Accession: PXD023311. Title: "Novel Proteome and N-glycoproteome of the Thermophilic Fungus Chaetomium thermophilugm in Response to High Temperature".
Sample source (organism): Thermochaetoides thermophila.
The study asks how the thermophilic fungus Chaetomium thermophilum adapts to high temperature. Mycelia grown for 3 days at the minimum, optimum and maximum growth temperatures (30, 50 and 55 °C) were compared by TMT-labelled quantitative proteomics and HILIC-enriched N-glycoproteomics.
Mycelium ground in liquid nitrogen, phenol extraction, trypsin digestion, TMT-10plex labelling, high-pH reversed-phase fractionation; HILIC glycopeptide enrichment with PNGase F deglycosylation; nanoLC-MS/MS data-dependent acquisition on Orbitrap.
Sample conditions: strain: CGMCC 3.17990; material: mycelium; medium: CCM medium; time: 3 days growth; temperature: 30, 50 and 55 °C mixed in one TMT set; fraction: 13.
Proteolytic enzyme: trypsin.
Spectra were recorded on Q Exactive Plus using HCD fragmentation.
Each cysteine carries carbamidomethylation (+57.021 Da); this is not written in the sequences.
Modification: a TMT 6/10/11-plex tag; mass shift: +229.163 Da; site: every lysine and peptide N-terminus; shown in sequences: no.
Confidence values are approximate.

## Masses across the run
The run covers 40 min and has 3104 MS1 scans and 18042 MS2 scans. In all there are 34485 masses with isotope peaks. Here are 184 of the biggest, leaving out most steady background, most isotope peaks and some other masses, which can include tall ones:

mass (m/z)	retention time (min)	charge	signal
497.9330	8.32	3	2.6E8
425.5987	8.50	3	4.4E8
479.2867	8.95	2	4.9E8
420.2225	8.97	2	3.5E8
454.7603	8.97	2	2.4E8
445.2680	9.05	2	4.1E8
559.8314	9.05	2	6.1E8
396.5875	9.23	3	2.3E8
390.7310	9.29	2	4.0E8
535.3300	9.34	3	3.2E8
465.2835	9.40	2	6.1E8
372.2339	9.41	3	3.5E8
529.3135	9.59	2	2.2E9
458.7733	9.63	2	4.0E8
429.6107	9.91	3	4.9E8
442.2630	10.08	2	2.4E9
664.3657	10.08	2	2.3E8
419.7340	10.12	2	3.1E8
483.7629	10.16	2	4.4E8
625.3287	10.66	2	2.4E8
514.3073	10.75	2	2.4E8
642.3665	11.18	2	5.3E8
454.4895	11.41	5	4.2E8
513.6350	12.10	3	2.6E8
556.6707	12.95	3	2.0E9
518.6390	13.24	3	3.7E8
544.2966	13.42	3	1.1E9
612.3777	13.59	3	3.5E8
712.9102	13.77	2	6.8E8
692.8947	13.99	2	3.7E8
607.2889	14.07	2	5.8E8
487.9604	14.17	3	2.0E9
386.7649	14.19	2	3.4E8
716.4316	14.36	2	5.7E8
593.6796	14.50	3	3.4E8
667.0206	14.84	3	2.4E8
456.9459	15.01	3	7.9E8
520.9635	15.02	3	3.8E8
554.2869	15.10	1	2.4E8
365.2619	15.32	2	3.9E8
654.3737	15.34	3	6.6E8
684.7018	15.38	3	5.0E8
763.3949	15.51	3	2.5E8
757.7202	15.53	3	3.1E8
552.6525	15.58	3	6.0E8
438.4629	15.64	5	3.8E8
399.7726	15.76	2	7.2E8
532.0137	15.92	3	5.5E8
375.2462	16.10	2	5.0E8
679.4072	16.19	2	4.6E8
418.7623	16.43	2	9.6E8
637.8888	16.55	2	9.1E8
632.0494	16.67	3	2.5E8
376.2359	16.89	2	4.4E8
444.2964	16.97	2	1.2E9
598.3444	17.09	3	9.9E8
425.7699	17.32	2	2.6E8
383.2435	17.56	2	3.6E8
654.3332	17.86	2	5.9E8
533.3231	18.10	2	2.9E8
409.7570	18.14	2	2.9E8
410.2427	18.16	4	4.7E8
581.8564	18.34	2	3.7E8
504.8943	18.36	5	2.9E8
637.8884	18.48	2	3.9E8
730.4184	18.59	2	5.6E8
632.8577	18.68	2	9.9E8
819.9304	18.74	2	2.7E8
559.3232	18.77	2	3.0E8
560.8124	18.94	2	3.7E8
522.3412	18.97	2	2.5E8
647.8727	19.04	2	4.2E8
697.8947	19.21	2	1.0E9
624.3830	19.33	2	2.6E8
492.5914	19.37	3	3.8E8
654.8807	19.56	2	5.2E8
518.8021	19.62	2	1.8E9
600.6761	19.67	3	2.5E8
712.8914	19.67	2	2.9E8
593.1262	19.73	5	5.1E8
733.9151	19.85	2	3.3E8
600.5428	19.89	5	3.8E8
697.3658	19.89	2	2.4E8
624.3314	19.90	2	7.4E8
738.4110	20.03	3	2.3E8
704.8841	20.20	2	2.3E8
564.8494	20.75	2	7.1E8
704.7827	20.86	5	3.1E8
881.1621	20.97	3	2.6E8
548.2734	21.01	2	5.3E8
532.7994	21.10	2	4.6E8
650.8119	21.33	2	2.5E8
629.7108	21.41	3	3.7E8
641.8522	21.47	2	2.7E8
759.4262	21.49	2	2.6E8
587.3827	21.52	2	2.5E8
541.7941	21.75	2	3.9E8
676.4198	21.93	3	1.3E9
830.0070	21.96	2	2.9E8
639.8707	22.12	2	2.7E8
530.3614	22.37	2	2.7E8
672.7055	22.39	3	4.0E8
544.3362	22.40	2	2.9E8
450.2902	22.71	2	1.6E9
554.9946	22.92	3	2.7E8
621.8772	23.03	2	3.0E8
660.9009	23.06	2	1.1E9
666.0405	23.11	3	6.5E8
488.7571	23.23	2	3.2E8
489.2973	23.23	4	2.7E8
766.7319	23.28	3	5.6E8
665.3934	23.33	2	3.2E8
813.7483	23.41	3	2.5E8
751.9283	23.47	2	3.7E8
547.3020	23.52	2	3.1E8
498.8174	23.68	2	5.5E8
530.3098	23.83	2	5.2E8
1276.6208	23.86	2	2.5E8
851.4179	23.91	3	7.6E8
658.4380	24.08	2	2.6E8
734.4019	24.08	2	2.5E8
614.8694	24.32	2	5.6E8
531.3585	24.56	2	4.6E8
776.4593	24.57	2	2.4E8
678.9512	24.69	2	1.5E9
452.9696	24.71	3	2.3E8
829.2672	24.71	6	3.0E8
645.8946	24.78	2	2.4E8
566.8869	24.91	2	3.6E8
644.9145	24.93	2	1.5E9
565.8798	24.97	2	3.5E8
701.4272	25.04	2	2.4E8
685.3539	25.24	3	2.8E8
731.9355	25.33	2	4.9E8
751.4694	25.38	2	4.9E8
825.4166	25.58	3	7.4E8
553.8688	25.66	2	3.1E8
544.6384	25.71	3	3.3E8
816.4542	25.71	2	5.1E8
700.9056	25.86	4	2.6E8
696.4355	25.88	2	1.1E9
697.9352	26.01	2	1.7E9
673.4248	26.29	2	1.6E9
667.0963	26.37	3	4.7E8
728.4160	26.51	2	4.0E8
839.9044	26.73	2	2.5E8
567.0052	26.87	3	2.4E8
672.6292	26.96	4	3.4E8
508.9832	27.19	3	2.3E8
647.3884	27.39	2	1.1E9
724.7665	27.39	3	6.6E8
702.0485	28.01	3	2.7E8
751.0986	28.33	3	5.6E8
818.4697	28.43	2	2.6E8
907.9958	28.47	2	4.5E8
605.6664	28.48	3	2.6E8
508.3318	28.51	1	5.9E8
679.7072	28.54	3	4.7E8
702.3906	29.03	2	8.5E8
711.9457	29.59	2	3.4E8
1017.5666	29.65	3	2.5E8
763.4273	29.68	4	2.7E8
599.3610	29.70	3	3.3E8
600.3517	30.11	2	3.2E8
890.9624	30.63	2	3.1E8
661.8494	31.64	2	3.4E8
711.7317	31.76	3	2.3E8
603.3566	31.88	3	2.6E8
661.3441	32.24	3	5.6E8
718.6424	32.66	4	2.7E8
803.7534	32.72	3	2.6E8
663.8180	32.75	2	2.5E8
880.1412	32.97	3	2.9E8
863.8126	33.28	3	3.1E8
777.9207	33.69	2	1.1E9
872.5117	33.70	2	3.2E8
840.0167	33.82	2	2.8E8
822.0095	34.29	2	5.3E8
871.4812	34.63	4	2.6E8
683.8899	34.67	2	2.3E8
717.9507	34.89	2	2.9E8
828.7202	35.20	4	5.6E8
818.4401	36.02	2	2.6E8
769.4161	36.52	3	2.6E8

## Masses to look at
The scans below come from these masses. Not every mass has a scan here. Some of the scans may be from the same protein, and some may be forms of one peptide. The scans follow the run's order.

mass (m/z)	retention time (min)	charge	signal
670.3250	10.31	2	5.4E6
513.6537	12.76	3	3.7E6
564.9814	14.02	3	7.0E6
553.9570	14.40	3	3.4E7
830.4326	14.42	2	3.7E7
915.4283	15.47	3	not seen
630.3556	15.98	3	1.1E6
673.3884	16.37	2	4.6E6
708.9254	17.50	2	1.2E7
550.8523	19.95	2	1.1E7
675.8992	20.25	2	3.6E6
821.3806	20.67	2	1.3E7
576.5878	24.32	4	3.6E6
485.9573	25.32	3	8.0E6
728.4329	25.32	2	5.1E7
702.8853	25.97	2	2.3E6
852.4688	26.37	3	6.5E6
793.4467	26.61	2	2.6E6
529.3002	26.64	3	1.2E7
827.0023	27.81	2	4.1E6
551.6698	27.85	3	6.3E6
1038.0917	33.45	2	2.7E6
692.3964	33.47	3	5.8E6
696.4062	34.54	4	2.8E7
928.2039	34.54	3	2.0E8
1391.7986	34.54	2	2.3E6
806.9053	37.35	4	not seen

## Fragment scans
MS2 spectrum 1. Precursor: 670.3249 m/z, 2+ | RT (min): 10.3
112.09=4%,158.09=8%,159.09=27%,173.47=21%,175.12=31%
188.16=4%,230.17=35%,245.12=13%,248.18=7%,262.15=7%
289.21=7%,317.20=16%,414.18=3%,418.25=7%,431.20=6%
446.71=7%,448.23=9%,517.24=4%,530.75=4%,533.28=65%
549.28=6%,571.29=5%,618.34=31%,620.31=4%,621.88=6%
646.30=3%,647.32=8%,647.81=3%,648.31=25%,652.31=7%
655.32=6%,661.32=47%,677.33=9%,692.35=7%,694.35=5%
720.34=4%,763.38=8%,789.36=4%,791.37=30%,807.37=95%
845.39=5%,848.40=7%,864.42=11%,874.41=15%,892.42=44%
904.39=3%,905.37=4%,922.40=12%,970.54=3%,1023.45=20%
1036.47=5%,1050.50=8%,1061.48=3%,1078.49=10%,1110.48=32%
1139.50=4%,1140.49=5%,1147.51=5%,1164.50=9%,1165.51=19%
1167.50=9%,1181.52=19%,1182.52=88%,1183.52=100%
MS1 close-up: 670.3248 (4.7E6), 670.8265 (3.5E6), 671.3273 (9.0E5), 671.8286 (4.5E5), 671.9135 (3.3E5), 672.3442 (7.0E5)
Fragment assignments: 175.12 y1 +R; 262.15 y2 +S; 448.23 y3 +W; 549.28 y4 +T; 720.34 y6 +GN; 807.37 y7 +S; 922.40 y8 +D; 1023.45 y9 +T; 317.20 b1 +S; 418.25 b2 +T; 533.28 b3 +D; 620.31 b4 +S; 677.33 b5 +G; 791.37 b6 +N; 892.42 b7 +T; 1078.49 b8 +W; 158.09 y1-17; 245.12 y2-17; 431.20 y3-17; 646.30 y5-17; 789.36 y7-18; 904.39 y8-18; 905.37 y8-17; 874.41 b7-18; 1147.51 b9-18; 289.21 a1; 763.38 a6; 864.42 a7; 1050.50 a8; 661.32 parent-18^2; 112.09 imm. R-17; 159.09 imm. W; 230.17 cleaved tag
Leading candidate: STDSGNTWSR 0.99
From: CBM1 domain-containing protein (CTHT_0040730, G0SA22, Chaetomium thermophilum)

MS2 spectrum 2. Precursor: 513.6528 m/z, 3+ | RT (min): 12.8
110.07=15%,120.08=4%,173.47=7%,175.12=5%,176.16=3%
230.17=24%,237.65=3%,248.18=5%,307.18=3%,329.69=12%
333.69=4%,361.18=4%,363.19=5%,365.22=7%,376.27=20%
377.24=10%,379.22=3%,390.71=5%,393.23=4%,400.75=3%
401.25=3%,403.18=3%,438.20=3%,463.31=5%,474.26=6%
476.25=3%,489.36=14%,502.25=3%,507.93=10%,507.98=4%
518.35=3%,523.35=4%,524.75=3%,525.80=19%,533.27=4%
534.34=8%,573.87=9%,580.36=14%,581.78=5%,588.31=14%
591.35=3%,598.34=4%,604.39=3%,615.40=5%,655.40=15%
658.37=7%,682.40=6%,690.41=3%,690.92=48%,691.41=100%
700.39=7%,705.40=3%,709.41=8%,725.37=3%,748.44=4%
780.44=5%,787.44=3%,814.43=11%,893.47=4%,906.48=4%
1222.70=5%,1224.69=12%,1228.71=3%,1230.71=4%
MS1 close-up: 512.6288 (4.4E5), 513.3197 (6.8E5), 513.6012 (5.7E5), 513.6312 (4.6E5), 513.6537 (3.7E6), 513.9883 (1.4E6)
Fragment assignments: 376.27 y1 +K; 489.36 y2 +I; 604.39 y3 +D; 573.87 y6^2 +ANK; 393.23 b1 +Y; 525.80 b5^2; 507.98 parent-17^3; 230.17 cleaved tag
Leading candidate: YANKDIK 0.90
From: Catalase-peroxidase (katG, G0SFS6, Chaetomium thermophilum)
Apparently also in the isolation window: FPPENHNLGER/3 at m/z 513.60, with 175.12 y1; 361.18 y3; 474.26 y4; 588.31 y5; 700.39 b4; 725.37 y6; 814.43 b5

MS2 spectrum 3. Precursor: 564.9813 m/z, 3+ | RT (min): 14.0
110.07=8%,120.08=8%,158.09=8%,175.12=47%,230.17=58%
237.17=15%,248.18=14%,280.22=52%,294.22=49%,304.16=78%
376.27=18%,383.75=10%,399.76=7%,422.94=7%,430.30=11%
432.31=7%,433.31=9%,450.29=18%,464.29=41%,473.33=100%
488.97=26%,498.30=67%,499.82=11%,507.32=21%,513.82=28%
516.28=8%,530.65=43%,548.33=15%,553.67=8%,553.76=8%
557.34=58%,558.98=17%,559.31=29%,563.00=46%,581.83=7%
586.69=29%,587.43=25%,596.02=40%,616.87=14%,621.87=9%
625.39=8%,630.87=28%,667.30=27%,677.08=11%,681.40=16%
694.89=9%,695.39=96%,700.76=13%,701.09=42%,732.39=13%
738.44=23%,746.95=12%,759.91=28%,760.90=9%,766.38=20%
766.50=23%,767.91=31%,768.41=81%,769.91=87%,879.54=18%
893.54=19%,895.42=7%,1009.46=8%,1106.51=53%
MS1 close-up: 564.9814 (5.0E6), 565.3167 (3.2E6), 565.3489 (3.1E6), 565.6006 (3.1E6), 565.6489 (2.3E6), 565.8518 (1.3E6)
Fragment assignments: 175.12 y1 +R; 304.16 y2 +E; 667.30 y5 +SFE; 766.38 y6 +V; 895.42 y7 +E; 1009.46 y8 +N; 1106.51 y9 +P; 553.76 y9^2; 587.43 b1 +K; 294.22 b1^2; 399.76 b3^2 +PN; 464.29 b4^2 +E; 513.82 b5^2 +V; 557.34 b6^2 +S; 630.87 b7^2 +F; 695.39 b8^2 +E; 759.91 b9^2 +E; 158.09 y1-17; 548.33 b6-18^2; 621.87 b7-18^2; 558.98 parent-18^3; 559.31 parent-17^3; 120.08 imm. F; 230.17 cleaved tag
Leading candidate: KPNEVSFEER 0.99
From: L-arabinitol 4-dehydrogenase (CTHT_0073860, G0SHY8, Chaetomium thermophilum)

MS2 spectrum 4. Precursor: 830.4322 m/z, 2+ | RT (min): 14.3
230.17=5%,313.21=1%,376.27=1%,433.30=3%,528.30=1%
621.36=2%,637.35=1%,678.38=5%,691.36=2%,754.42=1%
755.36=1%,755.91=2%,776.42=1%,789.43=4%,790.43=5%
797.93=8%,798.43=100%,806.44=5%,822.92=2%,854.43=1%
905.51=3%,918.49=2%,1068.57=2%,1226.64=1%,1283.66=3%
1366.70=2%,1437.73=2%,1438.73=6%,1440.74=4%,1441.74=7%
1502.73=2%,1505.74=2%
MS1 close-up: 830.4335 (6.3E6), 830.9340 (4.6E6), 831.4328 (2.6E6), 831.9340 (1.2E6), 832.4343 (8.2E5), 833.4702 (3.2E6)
Fragment assignments: 376.27 y1 +K; 433.30 y2 +G; 621.36 y4 +GM; 678.38 y5 +G; 806.44 y6 +Q; 905.51 y7 +V; 1068.57 y8 +Y; 1226.64 y10 +GT; 1283.66 y11 +G; 755.36 b5; 854.43 b6 +V; 528.30 b4-64; 691.36 b5-64; 790.43 b6-64; 918.49 b7-64; 798.43 parent-64^2; 230.17 cleaved tag
Leading candidate: M[Oxidation]GGTYVQGGMGK 0.99
From: L-arabinitol 4-dehydrogenase (CTHT_0073860, G0SHY8, Chaetomium thermophilum)

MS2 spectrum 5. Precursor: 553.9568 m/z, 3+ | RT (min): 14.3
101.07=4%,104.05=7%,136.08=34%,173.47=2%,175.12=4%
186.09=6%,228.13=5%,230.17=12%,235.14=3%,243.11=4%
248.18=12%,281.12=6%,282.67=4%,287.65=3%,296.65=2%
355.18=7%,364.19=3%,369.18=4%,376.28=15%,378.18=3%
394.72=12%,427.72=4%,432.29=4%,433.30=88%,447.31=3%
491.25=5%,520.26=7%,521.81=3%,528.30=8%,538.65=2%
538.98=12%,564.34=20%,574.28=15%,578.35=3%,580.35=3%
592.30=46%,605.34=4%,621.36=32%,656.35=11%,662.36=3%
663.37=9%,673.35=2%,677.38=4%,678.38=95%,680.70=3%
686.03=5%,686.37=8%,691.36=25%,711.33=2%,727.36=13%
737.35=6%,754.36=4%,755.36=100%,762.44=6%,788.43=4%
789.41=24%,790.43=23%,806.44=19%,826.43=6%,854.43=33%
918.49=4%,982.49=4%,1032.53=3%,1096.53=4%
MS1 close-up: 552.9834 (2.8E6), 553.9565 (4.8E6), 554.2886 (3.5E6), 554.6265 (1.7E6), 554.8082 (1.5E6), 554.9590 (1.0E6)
The same neutral mass as scan 4, in a different charge state and at about the same time. Recurring here: that scan's b5, b6, y1, y2, y4, y5 and y6.
Fragment assignments: 376.28 y1 +K; 433.30 y2 +G; 564.34 y3 +M; 282.67 y3^2; 621.36 y4 +G; 678.38 y5 +G; 806.44 y6 +Q; 491.25 b3 +M[Oxidation]GG; 592.30 b4 +T; 755.36 b5 +Y; 854.43 b6 +V; 982.49 b7 +Q; 1096.53 b9 +GG; 789.41 y6-17; 528.30 b4-64; 574.28 b4-18; 691.36 b5-64; 737.35 b5-18; 790.43 b6-64; 918.49 b7-64; 1032.53 b9-64; 727.36 a5; 826.43 a6; 186.09 QG internal; 228.13 VQ internal; 243.11 QGG internal; 364.19 TYV internal; 101.07 imm. Q; 104.05 imm. M; 136.08 imm. Y; 230.17 cleaved tag
Leading candidate: M[Oxidation]GGTYVQGGMGK 0.99
From: L-arabinitol 4-dehydrogenase (CTHT_0073860, G0SHY8, Chaetomium thermophilum)

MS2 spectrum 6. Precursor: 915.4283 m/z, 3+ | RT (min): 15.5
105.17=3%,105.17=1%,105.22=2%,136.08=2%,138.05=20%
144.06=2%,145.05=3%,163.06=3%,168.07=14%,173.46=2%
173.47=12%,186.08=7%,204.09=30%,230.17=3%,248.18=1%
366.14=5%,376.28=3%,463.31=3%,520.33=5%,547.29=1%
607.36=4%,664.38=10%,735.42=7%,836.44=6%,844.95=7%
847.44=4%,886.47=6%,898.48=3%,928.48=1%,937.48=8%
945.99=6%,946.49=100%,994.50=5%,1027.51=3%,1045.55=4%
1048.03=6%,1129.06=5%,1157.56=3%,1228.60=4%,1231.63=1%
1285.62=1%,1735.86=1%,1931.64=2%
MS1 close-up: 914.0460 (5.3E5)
Fragment assignments: 376.28 y1 +K; 463.31 y2 +S; 520.33 y3 +G; 607.36 y4 +S; 664.38 y5 +G; 735.42 y6 +A; 898.48 y7 +Y; 1045.55 y8 +F; 138.05 ox HexNAc fragment; 144.06 ox HexNAc fragment; 168.07 ox HexNAc-2H2O; 186.08 ox HexNAc-H2O; 204.09 ox HexNAc; 366.14 ox HexHexNAc; 844.95 Y0^2; 946.49 Y1^2; 1048.03 Y2^2; 1129.06 Y3^2; 136.08 imm. Y; 230.17 cleaved tag
Leading candidate: N[Glycan:HexNAc2Hex4]NSVFYAGSGSK isolated at M+1 0.90
From: CBM1 domain-containing protein (CTHT_0040730, G0SA22, Chaetomium thermophilum)

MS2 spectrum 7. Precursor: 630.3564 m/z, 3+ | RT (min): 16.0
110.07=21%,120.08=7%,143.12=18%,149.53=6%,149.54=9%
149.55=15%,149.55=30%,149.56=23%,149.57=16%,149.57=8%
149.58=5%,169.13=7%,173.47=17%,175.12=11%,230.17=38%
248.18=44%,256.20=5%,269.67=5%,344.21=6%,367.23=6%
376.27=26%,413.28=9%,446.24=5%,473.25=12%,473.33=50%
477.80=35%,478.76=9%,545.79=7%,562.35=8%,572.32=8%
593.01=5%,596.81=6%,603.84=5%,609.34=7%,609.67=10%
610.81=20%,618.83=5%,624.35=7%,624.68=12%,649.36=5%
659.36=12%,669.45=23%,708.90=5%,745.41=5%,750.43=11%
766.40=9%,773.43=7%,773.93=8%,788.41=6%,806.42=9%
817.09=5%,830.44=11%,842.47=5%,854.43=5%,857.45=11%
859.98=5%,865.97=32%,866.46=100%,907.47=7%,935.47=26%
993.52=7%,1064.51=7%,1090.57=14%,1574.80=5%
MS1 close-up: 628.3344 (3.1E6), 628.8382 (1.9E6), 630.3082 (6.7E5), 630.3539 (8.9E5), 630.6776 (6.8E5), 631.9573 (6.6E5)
Fragment assignments: 376.27 y1 +K; 473.33 y2 +P; 669.45 y4 +PV; 413.28 y5^2 +R; 477.80 y6^2 +E; 708.90 y10^2; 773.43 y11^2 +E; 344.21 b1 +N; 473.25 b2 +E; 572.32 b3 +V; 659.36 b4 +S; 806.42 b5 +F; 935.47 b6 +E; 1064.51 b7 +E; 610.81 b8^2 +R; 788.41 b5-18; 907.47 a6; 624.35 parent-18^3; 624.68 parent-17^3; 120.08 imm. F; 230.17 cleaved tag; 773.93 y11^2 13C
Leading candidate: NEVSFEERPVPK 0.99
From: L-arabinitol 4-dehydrogenase (CTHT_0073860, G0SHY8, Chaetomium thermophilum)

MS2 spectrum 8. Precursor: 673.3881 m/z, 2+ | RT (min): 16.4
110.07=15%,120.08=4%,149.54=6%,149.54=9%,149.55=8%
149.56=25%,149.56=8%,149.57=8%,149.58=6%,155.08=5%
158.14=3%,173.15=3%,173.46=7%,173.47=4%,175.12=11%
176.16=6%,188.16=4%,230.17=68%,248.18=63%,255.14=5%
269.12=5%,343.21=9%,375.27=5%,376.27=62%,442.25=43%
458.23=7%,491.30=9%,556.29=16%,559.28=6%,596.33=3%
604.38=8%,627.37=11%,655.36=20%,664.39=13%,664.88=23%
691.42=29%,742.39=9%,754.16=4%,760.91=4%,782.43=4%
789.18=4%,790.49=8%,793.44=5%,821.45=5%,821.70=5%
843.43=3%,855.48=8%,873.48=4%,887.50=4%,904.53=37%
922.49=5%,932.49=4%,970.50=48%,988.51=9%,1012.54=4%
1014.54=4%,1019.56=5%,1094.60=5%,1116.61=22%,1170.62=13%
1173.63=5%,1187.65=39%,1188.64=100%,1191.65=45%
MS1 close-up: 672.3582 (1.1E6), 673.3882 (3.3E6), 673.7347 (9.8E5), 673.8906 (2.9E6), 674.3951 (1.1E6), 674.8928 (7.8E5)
Fragment assignments: 376.27 y1 +K; 491.30 y2 +D; 604.38 y3 +L; 691.42 y4 +S; 790.49 y5 +V; 904.53 y6 +N; 1019.56 y7 +D; 442.25 b2 +PD; 556.29 b3 +N; 655.36 b4 +V; 742.39 b5 +S; 855.48 b6 +L; 970.50 b7 +D; 887.50 y6-17; 627.37 a4; 664.39 parent-18^2; 664.88 parent-17^2; 230.17 cleaved tag
Leading candidate: PDNVSLDK 0.99
From: Catalase-peroxidase (katG, G0SFS6, Chaetomium thermophilum)

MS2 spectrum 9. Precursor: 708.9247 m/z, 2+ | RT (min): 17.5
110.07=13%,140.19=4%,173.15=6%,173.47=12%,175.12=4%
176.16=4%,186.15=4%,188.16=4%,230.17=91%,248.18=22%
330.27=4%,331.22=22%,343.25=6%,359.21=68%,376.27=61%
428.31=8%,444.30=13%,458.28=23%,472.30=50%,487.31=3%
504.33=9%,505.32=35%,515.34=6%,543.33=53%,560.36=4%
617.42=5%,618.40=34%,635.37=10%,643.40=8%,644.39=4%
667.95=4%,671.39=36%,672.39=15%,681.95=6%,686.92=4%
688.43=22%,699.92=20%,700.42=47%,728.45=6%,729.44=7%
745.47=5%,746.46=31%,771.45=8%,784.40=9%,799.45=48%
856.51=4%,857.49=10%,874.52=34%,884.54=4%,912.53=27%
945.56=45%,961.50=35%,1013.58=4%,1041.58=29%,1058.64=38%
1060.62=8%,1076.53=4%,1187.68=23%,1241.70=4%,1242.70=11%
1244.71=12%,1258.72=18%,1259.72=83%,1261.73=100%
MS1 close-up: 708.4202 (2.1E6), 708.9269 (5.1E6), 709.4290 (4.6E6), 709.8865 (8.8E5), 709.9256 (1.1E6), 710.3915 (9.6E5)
Fragment assignments: 376.27 y1 +K; 505.32 y2 +Q[Deamidated]; 618.40 y3 +I; 746.46 y4 +Q; 874.52 y5 +Q; 945.56 y6 +A; 1058.64 y7 +L; 359.21 b1 +E; 472.30 b2 +L; 543.33 b3 +A; 671.39 b4 +Q; 799.45 b5 +Q; 912.53 b6 +I; 1041.58 b7 +Q[Deamidated]; 487.31 y2-18; 728.45 y4-18; 729.44 y4-17; 857.49 y5-17; 331.22 a1; 444.30 a2; 515.34 a3; 643.40 a4; 771.45 a5; 884.54 a6; 1013.58 a7; 699.92 parent-18^2; 700.42 parent-17^2; 230.17 cleaved tag
Leading candidate: ELAQQIQ[Deamidated]K 0.99
From: ATP-dependent RNA helicase eIF4A (CTHT_0067210, G0SGQ7, Chaetomium thermophilum)

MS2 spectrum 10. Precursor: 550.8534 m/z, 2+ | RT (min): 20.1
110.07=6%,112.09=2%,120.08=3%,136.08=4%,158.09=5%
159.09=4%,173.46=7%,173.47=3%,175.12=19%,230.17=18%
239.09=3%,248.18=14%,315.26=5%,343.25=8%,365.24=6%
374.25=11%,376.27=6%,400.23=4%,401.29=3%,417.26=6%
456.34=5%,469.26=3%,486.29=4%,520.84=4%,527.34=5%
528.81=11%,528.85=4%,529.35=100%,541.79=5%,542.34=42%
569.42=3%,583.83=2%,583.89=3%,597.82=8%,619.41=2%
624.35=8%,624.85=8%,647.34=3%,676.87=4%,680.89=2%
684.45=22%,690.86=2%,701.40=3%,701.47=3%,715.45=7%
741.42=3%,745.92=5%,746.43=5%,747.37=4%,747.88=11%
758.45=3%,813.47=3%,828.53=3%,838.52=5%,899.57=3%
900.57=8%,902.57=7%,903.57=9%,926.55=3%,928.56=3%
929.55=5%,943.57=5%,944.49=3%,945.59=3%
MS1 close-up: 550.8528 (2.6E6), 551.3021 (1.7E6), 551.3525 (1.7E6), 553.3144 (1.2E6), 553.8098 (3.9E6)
Fragment assignments: -
Leading candidate: not identified

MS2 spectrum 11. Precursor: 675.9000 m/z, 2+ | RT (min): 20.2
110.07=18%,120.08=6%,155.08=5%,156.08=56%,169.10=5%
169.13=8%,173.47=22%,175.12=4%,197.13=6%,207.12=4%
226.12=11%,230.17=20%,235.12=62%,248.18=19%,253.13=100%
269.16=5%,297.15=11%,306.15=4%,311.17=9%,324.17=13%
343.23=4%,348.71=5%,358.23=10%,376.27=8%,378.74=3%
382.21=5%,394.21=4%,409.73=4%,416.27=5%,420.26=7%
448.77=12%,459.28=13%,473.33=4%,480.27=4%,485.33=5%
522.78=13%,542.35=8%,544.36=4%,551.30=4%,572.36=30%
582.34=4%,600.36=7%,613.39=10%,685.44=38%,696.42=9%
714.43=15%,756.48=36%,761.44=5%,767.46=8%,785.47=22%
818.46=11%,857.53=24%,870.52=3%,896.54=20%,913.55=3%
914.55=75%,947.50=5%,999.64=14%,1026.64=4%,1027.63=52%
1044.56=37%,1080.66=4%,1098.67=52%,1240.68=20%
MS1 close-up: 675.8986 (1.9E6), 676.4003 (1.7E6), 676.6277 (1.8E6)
Fragment assignments: 156.08 y1 +H; 253.13 y2 +P; 324.17 y3 +A; 358.23 b1 +Q; 459.28 b2 +T; 572.36 b3 +I; 685.44 b4 +L; 756.48 b5 +A; 857.53 b6 +T; 914.55 b7 +G; 1027.63 b8 +I; 1098.67 b9 +A; 235.12 y2-18; 306.15 y3-18; 896.54 b7-18; 1080.66 b9-18; 544.36 a3; 999.64 a8; 169.10 AP internal; 110.07 imm. H; 230.17 cleaved tag
Leading candidate: QTILATGIAPH 0.99
From: Catalase-peroxidase (katG, G0SFS6, Chaetomium thermophilum)

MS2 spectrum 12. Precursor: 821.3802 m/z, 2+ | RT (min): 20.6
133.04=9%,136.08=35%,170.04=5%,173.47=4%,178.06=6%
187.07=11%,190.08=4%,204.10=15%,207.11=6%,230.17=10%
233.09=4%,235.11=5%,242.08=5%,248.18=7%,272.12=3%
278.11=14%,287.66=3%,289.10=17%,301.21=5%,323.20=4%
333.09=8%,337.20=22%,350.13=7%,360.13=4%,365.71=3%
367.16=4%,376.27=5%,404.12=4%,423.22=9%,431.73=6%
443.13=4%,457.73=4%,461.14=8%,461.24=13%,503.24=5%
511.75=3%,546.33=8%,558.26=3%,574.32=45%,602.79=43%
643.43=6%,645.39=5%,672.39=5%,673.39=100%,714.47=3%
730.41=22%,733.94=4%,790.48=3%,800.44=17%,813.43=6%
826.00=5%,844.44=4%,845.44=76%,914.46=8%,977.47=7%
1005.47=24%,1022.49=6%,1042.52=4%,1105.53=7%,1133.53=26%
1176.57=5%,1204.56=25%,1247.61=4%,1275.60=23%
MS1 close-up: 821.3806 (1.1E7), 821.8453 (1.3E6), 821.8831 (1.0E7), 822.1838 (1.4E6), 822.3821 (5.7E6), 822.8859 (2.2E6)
Fragment assignments: 204.10 y2 +NA; 367.16 y3 +Y; 301.21 b1 +A; 461.24 b2 +C; 574.32 b3 +L; 673.39 b4 +V; 730.41 b5 +G; 845.44 b6 +D; 1005.47 b7 +C; 1133.53 b8 +Q; 1204.56 b9 +A; 1275.60 b10 +A; 187.07 y2-17; 350.13 y3-17; 546.33 a3; 645.39 a4; 977.47 a7; 1105.53 a8; 1176.57 a9; 1247.61 a10; 207.11 AY-28 internal; 235.11 AY internal; 272.12 VGD internal; 278.11 YN internal; 289.10 CQ internal; 333.09 GDC internal; 360.13 CQA internal; 404.12 DCQ internal; 461.14 GDCQ internal; 133.04 imm. C(cam); 136.08 imm. Y; 230.17 cleaved tag
Leading candidate: ACLVGDCQAAYNA 0.99
From: Uncharacterized protein (CTHT_0057610, G0SCL0, Chaetomium thermophilum)

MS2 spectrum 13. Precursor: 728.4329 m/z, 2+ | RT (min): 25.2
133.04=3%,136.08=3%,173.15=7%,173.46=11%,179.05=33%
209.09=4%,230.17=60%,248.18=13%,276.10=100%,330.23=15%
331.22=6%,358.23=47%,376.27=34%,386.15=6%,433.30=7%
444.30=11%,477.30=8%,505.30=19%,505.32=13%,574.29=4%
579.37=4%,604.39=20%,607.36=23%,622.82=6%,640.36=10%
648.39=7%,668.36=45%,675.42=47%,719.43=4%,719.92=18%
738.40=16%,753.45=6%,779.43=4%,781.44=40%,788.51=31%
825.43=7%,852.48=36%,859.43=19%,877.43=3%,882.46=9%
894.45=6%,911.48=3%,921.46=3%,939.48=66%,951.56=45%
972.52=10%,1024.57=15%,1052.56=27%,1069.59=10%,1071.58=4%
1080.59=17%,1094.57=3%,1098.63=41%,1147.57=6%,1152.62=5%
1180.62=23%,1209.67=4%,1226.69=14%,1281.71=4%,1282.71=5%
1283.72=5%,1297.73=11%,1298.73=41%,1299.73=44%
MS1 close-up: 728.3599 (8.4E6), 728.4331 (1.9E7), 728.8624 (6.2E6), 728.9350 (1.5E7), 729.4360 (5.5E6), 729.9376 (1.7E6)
Fragment assignments: 376.27 y1 +K; 505.32 y2 +E; 604.39 y3 +V; 675.42 y4 +A; 788.51 y5 +I; 1098.63 y7 +FY; 358.23 b1 +Q; 505.30 b2 +F; 668.36 b3 +Y; 781.44 b4 +I; 852.48 b5 +A; 1080.59 b7 +VE; 330.23 a1; 477.30 a2; 640.36 a3; 753.45 a4; 719.43 parent-18^2; 719.92 parent-17^2; 136.08 imm. Y; 230.17 cleaved tag
Leading candidate: QFYIAVEK 0.98
From: ATP-dependent RNA helicase eIF4A (CTHT_0067210, G0SGQ7, Chaetomium thermophilum)

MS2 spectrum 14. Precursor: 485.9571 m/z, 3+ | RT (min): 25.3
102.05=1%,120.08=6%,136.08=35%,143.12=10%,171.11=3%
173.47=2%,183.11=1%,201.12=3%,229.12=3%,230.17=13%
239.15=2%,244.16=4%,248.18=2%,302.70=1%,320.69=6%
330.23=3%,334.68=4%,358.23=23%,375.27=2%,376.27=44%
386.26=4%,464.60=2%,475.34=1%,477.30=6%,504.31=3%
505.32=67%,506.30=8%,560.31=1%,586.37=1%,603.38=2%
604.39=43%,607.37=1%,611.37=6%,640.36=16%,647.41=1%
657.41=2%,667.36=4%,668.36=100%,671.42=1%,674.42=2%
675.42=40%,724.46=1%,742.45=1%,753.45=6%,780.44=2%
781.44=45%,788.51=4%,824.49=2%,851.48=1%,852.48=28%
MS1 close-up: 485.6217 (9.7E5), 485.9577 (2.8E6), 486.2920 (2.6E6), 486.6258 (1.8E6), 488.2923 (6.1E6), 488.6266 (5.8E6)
Fragment assignments: 376.27 y1 +K; 505.32 y2 +E; 604.39 y3 +V; 302.70 y3^2; 675.42 y4 +A; 788.51 y5 +I; 358.23 b1 +Q; 668.36 b3 +YF; 781.44 b4 +I; 852.48 b5 +A; 244.16 y2-18^2; 586.37 y3-18; 657.41 y4-18; 330.23 a1; 640.36 a3; 753.45 a4; 824.49 a5; 143.12 AV-28 internal; 171.11 AV internal; 201.12 VE-28 internal; 229.12 VE internal; 102.05 imm. E; 120.08 imm. F; 136.08 imm. Y; 230.17 cleaved tag
Leading candidate: QYFIAVEK 0.45; alternatively QFYIAVEK 0.45
Different peptides fit this precursor.

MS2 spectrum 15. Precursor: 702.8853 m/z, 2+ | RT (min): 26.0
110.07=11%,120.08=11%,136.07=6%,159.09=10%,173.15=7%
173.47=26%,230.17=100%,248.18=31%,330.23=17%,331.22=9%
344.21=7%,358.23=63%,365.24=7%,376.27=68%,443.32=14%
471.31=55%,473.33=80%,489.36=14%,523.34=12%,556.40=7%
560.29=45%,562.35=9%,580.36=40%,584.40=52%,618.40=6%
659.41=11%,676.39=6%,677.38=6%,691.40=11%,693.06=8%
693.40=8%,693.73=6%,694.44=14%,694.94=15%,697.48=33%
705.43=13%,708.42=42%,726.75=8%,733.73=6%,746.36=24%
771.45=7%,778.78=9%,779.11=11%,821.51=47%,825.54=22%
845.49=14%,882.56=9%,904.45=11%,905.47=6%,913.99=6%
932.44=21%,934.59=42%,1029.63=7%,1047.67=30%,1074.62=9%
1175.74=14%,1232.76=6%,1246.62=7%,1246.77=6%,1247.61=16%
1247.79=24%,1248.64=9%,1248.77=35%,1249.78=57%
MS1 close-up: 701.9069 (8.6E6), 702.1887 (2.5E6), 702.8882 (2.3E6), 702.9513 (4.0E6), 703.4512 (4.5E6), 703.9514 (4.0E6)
Fragment assignments: 376.27 y1 +K; 473.33 y2 +P; 659.41 y3 +W; 845.49 y4 +W; 344.21 b1 +N; 560.29 b3 +TD; 746.36 b4 +W; 932.44 b5 +W; 904.45 a5; 159.09 imm. W; 230.17 cleaved tag
Leading candidate: NTDWWPK 0.99
From: Catalase-peroxidase (katG, G0SFS6, Chaetomium thermophilum)
Apparently also in the isolation window: QIIIQGFK/2 at m/z 702.95, with 471.31 b2; 523.34 y2; 580.36 y3; 584.40 b3; 697.48 b4; 708.42 y4; 821.51 y5; 825.54 b5; 882.56 b6; 934.59 y6; 1029.63 b7; 1047.67 y7

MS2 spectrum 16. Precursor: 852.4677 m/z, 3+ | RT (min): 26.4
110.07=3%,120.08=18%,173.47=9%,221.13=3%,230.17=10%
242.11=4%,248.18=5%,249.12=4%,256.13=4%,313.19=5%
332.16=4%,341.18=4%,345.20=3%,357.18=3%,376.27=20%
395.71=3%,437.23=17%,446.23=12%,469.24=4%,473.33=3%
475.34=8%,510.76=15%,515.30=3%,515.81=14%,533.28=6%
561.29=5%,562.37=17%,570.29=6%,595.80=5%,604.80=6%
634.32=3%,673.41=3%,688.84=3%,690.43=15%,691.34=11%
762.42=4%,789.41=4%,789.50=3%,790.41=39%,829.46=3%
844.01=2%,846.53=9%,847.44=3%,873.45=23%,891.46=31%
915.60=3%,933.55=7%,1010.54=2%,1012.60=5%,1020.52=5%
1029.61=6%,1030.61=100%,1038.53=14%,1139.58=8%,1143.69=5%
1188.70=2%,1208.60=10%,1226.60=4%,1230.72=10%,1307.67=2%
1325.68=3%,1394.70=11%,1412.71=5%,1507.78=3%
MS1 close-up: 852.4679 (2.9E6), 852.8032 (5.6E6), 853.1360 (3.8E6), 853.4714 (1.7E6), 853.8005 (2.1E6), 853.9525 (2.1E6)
Fragment assignments: 376.27 y1 +K; 475.34 y2 +V; 562.37 y3 +S; 690.43 y4 +Q; 789.50 y5 +V; 846.53 y6 +G; 933.55 y7 +S; 1030.61 y8 +P; 515.81 y8^2; 1143.69 y9 +L; 1230.72 y10 +S; 533.28 b3 +STD; 634.32 b4 +T; 691.34 b5 +G; 790.41 b6 +V; 891.46 b7 +T; 1038.53 b8 +F; 1139.58 b9 +T; 1226.60 b10 +S; 1325.68 b11 +V; 1412.71 b12 +S; 673.41 y4-17; 1012.60 y8-18; 873.45 b7-18; 1020.52 b8-18; 1208.60 b10-18; 1307.67 b11-18; 1394.70 b12-18; 1507.78 b13-18; 762.42 a6; 1010.54 a8; 221.13 TF-28 internal; 242.11 PSG internal; 249.12 TF internal; 341.18 PSGV internal; 469.24 PSGVQ internal; 120.08 imm. F; 230.17 cleaved tag
Leading candidate: STDTGVTFTSVSLPSGVQSVK 0.99
From: CBM1 domain-containing protein (CTHT_0040730, G0SA22, Chaetomium thermophilum)

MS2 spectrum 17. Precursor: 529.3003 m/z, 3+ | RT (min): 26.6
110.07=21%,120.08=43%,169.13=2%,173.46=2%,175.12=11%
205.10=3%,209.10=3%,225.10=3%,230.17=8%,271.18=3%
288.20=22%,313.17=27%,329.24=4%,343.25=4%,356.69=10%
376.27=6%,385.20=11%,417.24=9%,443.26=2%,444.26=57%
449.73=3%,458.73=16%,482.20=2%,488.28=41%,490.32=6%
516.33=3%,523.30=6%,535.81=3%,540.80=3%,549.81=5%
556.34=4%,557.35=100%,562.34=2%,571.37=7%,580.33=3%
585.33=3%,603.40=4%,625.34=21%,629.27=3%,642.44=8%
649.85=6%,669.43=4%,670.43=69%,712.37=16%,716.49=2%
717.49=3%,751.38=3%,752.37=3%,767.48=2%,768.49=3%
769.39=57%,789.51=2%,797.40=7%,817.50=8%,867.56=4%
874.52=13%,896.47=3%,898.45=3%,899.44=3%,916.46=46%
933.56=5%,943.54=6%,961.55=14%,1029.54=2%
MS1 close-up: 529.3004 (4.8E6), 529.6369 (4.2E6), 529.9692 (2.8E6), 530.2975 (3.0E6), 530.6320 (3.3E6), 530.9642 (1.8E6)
Fragment assignments: 175.12 y1 +R; 288.20 y2 +L; 417.24 y3 +E; 488.28 y4 +A; 625.34 y5 +H; 313.17 y5^2; 712.37 y6 +S; 356.69 y6^2; 769.39 y7 +G; 385.20 y7^2; 916.46 y8 +F; 458.73 y8^2; 1029.54 y9 +I; 329.24 b1 +V; 444.26 b2 +D; 557.35 b3 +L; 670.43 b4 +I; 817.50 b5 +F; 874.52 b6 +G; 961.55 b7 +S; 549.81 b8^2 +H; 585.33 b9^2 +A; 649.85 b10^2 +E; 271.18 y2-17; 751.38 y7-18; 752.37 y7-17; 898.45 y8-18; 899.44 y8-17; 449.73 y8-18^2; 943.54 b7-18; 540.80 b8-18^2; 642.44 a4; 789.51 a5; 933.56 a7; 523.30 parent-18^3; 205.10 FG internal; 209.10 HA internal; 225.10 SH internal; 110.07 imm. H; 120.08 imm. F; 230.17 cleaved tag
Leading candidate: VDLIFGSHAELR 0.99
From: Catalase-peroxidase (katG, G0SFS6, Chaetomium thermophilum)

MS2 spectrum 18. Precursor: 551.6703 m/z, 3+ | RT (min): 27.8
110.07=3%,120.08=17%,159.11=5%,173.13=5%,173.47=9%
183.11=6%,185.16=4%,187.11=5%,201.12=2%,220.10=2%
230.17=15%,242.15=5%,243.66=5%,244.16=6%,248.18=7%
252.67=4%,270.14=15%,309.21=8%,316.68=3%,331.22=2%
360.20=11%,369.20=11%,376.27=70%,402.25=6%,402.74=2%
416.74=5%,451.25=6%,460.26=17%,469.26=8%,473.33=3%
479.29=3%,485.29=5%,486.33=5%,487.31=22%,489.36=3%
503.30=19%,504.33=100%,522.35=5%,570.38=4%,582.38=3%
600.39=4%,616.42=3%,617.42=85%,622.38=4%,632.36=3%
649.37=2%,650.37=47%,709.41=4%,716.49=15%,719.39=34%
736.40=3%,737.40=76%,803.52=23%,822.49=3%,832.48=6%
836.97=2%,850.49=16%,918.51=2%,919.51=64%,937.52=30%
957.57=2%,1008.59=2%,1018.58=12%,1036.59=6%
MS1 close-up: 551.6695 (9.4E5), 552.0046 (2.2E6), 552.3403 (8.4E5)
Fragment assignments: 376.27 y1 +K; 504.33 y2 +Q; 252.67 y2^2; 617.42 y3 +L; 309.21 y3^2; 716.49 y4 +V; 803.52 y5 +S; 331.22 b1 +T; 402.25 b2 +A; 503.30 b3 +T; 650.37 b4 +F; 737.40 b5 +S; 850.49 b6 +I; 937.52 b7 +S; 1036.59 b8 +V; 486.33 y2-18; 487.31 y2-17; 244.16 y2-17^2; 600.39 y3-17; 485.29 b3-18; 632.36 b4-18; 719.39 b5-18; 832.48 b6-18; 919.51 b7-18; 1018.58 b8-18; 622.38 a4; 709.41 a5; 822.49 a6; 1008.59 a8; 159.11 SV-28 internal; 173.13 SI-28 internal; 183.11 SI-18 internal; 187.11 SV internal; 201.12 SI internal; 242.15 LQ internal; 120.08 imm. F; 230.17 cleaved tag
Leading candidate: TATFSISVLQK 0.99
From: ATP-dependent RNA helicase eIF4A (CTHT_0067210, G0SGQ7, Chaetomium thermophilum)

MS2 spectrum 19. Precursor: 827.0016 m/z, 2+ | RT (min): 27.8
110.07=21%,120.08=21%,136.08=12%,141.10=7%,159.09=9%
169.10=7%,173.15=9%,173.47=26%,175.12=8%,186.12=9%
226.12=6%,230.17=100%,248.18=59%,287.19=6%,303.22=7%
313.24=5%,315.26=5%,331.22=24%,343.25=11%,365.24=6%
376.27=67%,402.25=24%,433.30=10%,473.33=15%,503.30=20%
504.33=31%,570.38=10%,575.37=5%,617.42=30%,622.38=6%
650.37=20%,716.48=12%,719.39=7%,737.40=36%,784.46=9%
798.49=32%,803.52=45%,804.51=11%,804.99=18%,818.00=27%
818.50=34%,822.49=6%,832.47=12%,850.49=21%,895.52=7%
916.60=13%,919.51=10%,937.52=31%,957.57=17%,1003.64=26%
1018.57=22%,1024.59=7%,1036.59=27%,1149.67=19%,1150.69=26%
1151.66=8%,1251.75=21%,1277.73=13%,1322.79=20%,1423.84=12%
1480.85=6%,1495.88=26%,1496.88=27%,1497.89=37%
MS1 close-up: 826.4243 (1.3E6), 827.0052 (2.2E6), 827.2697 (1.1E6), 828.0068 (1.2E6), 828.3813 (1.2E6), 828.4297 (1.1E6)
Same neutral mass as scan 18, at another charge and at about the same time. Recurring here: that scan's b6, b7, b8, y1, y2, y3, y4 and y5.
Fragment assignments: 376.27 y1 +K; 504.33 y2 +Q; 617.42 y3 +L; 716.48 y4 +V; 803.52 y5 +S; 916.60 y6 +I; 1003.64 y7 +S; 1251.75 y9 +TF; 1322.79 y10 +A; 331.22 b1 +T; 402.25 b2 +A; 503.30 b3 +T; 650.37 b4 +F; 737.40 b5 +S; 850.49 b6 +I; 937.52 b7 +S; 1036.59 b8 +V; 1149.67 b9 +L; 1277.73 b10 +Q; 719.39 b5-18; 832.47 b6-18; 919.51 b7-18; 1018.57 b8-18; 303.22 a1; 622.38 a4; 822.49 a6; 818.00 parent-18^2; 120.08 imm. F; 230.17 cleaved tag; 818.50 parent-18^2 13C
Leading candidate: TATFSISVLQK 0.99
From: ATP-dependent RNA helicase eIF4A (CTHT_0067210, G0SGQ7, Chaetomium thermophilum)

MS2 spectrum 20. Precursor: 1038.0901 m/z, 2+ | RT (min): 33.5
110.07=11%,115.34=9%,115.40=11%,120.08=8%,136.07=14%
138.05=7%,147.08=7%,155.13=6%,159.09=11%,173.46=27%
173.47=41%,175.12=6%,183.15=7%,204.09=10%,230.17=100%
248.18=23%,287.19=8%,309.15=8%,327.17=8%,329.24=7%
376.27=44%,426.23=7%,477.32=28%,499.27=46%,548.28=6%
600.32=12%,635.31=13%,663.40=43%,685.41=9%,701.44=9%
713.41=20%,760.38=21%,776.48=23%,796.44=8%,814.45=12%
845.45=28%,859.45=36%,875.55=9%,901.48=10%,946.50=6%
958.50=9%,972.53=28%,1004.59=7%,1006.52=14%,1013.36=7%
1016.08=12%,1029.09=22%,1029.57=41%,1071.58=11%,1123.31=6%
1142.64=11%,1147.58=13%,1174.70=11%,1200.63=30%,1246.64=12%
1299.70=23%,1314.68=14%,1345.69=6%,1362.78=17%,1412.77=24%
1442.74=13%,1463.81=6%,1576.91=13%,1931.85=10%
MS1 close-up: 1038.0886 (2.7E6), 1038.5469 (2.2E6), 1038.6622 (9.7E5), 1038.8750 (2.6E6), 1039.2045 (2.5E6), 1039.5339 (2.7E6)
Fragment assignments: 376.27 y1 +K; 477.32 y2 +T; 663.40 y3 +W; 776.48 y4 +I; 875.55 y5 +V; 1004.59 y6 +E; 1174.70 y8 +GL; 1362.78 y10 +TS; 1576.91 y12 +TI; 287.19 b1 +G; 499.27 b3 +PD; 600.32 b4 +T; 713.41 b5 +I; 814.45 b6 +T; 901.48 b7 +S; 958.50 b8 +G; 1071.58 b9 +L; 1200.63 b10 +E; 1299.70 b11 +V; 1412.77 b12 +I; 796.44 b6-18; 685.41 a5; 1029.09 parent-18^2; 1029.57 parent-17^2; 159.09 imm. W; 230.17 cleaved tag
Leading candidate: GPDTITSGLEVIWTK 0.99
From: Catalase-peroxidase (katG, G0SFS6, Chaetomium thermophilum)

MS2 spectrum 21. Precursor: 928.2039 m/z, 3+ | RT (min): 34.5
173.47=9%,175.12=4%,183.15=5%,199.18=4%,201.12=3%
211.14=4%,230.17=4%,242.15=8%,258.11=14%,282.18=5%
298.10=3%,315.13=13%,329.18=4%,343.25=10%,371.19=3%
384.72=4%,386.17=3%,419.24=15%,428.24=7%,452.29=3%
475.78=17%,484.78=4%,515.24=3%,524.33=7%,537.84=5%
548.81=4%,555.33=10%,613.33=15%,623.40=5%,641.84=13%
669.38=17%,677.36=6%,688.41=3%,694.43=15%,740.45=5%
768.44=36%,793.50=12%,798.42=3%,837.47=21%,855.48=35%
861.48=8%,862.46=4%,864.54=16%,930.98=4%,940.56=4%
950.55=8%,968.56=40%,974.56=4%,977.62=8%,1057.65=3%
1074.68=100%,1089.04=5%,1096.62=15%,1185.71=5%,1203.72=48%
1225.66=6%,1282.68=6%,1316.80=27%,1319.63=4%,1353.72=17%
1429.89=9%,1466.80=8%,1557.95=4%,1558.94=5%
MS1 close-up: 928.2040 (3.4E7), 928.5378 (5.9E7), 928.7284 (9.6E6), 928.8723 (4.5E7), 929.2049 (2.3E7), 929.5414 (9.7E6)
Fragment assignments: 175.12 y1 +R; 524.33 y4 +HIV; 623.40 y5 +V; 694.43 y6 +A; 793.50 y7 +V; 864.54 y8 +A; 977.62 y9 +L; 1074.68 y10 +P; 537.84 y10^2; 1203.72 y11 +E; 1316.80 y12 +I; 1429.89 y13 +L; 1557.95 y15 +GA; 343.25 b1 +L; 555.33 b3 +PD; 669.38 b4 +N; 768.44 b5 +V; 855.48 b6 +S; 968.56 b7 +L; 1096.62 b8 +Q; 1225.66 b9 +E; 1282.68 b10 +G; 1353.72 b11 +A; 1466.80 b12 +L; 1057.65 y10-17; 1185.71 y11-18; 837.47 b6-18; 950.55 b7-18; 740.45 a5; 940.56 a7; 183.15 PL-28 internal; 201.12 SL internal; 211.14 PL internal; 242.15 LQ internal; 258.11 QE internal; 282.18 PLA internal; 315.13 QEG internal; 329.18 SLQ internal; 371.19 LQE internal; 386.17 QEGA internal; 452.29 PLAVA internal; 230.17 cleaved tag; 1558.94 y15 13C
Leading candidate: LPDNVSLQEGALIEPLAVAVHIVR 0.99
From: L-arabinitol 4-dehydrogenase (CTHT_0073860, G0SHY8, Chaetomium thermophilum)

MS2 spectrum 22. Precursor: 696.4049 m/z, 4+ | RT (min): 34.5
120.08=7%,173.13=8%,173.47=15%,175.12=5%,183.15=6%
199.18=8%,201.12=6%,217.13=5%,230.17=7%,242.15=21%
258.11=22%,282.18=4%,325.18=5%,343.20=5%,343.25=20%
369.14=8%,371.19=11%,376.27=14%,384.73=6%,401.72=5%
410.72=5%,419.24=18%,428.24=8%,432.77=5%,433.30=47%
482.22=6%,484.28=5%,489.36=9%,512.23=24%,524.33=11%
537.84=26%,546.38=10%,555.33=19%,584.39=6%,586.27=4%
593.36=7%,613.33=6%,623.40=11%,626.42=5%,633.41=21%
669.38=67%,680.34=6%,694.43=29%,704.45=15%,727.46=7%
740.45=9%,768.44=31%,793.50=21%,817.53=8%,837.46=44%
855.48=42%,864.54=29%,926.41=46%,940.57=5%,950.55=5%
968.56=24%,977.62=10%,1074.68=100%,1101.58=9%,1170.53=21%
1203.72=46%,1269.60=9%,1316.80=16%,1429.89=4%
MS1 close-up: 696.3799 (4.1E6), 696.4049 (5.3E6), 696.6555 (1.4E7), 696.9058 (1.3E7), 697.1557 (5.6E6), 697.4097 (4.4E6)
Same neutral mass as scan 21, at another charge and at about the same time. The peaks in common include that scan's y7, y8, y9, y10, y10^2, y11, y12 and y13.
Fragment assignments: 175.12 y1 +R; 524.33 y4 +HIV; 623.40 y5 +V; 694.43 y6 +A; 793.50 y7 +V; 864.54 y8 +A; 432.77 y8^2; 977.62 y9 +L; 1074.68 y10 +P; 537.84 y10^2; 1203.72 y11 +E; 1316.80 y12 +I; 1429.89 y13 +L; 343.25 b1 +L; 555.33 b3 +PD; 669.38 b4 +N; 768.44 b5 +V; 855.48 b6 +S; 968.56 b7 +L; 593.36 y11-18^2; 837.46 b6-18; 950.55 b7-18; 740.45 a5; 940.57 a7; 173.13 SL-28 internal; 201.12 SL internal; 242.15 LQ internal; 258.11 QE internal; 282.18 PLA internal; 371.19 LQE internal; 230.17 cleaved tag
Leading candidate: LPDNVSLQEGALIEPLAVAVHIVR 0.99
From: L-arabinitol 4-dehydrogenase (CTHT_0073860, G0SHY8, Chaetomium thermophilum)

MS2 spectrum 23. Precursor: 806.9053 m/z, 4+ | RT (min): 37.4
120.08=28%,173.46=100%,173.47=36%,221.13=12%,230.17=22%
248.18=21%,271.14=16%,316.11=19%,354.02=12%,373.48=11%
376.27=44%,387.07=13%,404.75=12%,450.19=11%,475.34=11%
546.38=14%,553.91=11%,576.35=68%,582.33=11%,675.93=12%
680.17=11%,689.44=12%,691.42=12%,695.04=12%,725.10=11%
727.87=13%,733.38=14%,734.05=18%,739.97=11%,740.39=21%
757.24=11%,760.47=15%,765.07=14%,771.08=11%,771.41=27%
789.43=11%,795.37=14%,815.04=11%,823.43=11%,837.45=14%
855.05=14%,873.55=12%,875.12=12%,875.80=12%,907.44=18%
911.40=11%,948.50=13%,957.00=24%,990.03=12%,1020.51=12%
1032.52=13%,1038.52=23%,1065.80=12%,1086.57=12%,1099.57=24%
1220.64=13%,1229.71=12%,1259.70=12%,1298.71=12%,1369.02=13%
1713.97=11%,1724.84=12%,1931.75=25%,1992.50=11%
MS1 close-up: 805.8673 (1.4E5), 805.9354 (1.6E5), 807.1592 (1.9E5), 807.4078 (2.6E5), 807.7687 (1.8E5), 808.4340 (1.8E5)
Fragment assignments: -
Leading candidate: not identified

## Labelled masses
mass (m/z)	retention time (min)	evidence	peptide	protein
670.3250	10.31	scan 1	STDSGNTWSR	CBM1 domain-containing protein (G0SA22)
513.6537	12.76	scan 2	YANKDIK	katG
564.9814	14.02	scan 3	KPNEVSFEER	L-arabinitol 4-dehydrogenase (G0SHY8)
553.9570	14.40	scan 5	M[Oxidation]GGTYVQGGMGK	L-arabinitol 4-dehydrogenase (G0SHY8)
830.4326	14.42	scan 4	M[Oxidation]GGTYVQGGMGK	L-arabinitol 4-dehydrogenase (G0SHY8)
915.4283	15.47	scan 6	N[Glycan:HexNAc2Hex4]NSVFYAGSGSK isolated at M+1	CBM1 domain-containing protein (G0SA22)
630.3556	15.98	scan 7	NEVSFEERPVPK	L-arabinitol 4-dehydrogenase (G0SHY8)
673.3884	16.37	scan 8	PDNVSLDK	katG
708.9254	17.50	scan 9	ELAQQIQ[Deamidated]K	ATP-dependent RNA helicase eIF4A (G0SGQ7)
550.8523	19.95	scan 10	unknown	-
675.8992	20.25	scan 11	QTILATGIAPH	katG
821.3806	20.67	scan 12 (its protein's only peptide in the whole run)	ACLVGDCQAAYNA	Uncharacterized protein (G0SCL0) (rests on one peptide)
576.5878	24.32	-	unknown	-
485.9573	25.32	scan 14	QYFIAVEK (only a guess)	-
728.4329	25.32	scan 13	QFYIAVEK	ATP-dependent RNA helicase eIF4A (G0SGQ7)
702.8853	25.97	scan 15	NTDWWPK	katG
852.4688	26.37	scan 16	STDTGVTFTSVSLPSGVQSVK	CBM1 domain-containing protein (G0SA22)
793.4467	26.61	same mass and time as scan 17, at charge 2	VDLIFGSHAELR	katG
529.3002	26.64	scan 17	VDLIFGSHAELR	katG
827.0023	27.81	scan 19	TATFSISVLQK	ATP-dependent RNA helicase eIF4A (G0SGQ7)
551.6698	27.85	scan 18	TATFSISVLQK	ATP-dependent RNA helicase eIF4A (G0SGQ7)
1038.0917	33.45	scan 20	GPDTITSGLEVIWTK	katG
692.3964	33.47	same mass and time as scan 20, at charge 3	GPDTITSGLEVIWTK	katG
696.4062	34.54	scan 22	LPDNVSLQEGALIEPLAVAVHIVR	L-arabinitol 4-dehydrogenase (G0SHY8)
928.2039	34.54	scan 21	LPDNVSLQEGALIEPLAVAVHIVR	L-arabinitol 4-dehydrogenase (G0SHY8)
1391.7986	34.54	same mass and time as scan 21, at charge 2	LPDNVSLQEGALIEPLAVAVHIVR	L-arabinitol 4-dehydrogenase (G0SHY8)
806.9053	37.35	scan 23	unknown	-

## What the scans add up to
- Scans 1, 6 and 16: 3 peptides of CBM1 domain-containing protein (CTHT_0040730, G0SA22, Chaetomium thermophilum). These scans cover residues 345-354, 585-596 and 600-620 of its 836 residues.
- Scans 2, 8, 11, 15, 17 and 20: 6 peptides of Catalase-peroxidase (katG, G0SFS6, Chaetomium thermophilum). These scans cover residues 18-24, 119-126, 195-201, 298-312, 448-458 and 675-686 of its 723 residues.
- Scans 3, 4, 5, 7, 21 and 22: 4 peptides of L-arabinitol 4-dehydrogenase (CTHT_0073860, G0SHY8, Chaetomium thermophilum). These scans cover residues 14-27, 142-165 and 267-278 of its 383 residues.
- Scans 9, 13, 18 and 19: 3 peptides of ATP-dependent RNA helicase eIF4A (CTHT_0067210, G0SGQ7, Chaetomium thermophilum). These scans cover residues 75-85, 103-110 and 239-246 of its 397 residues.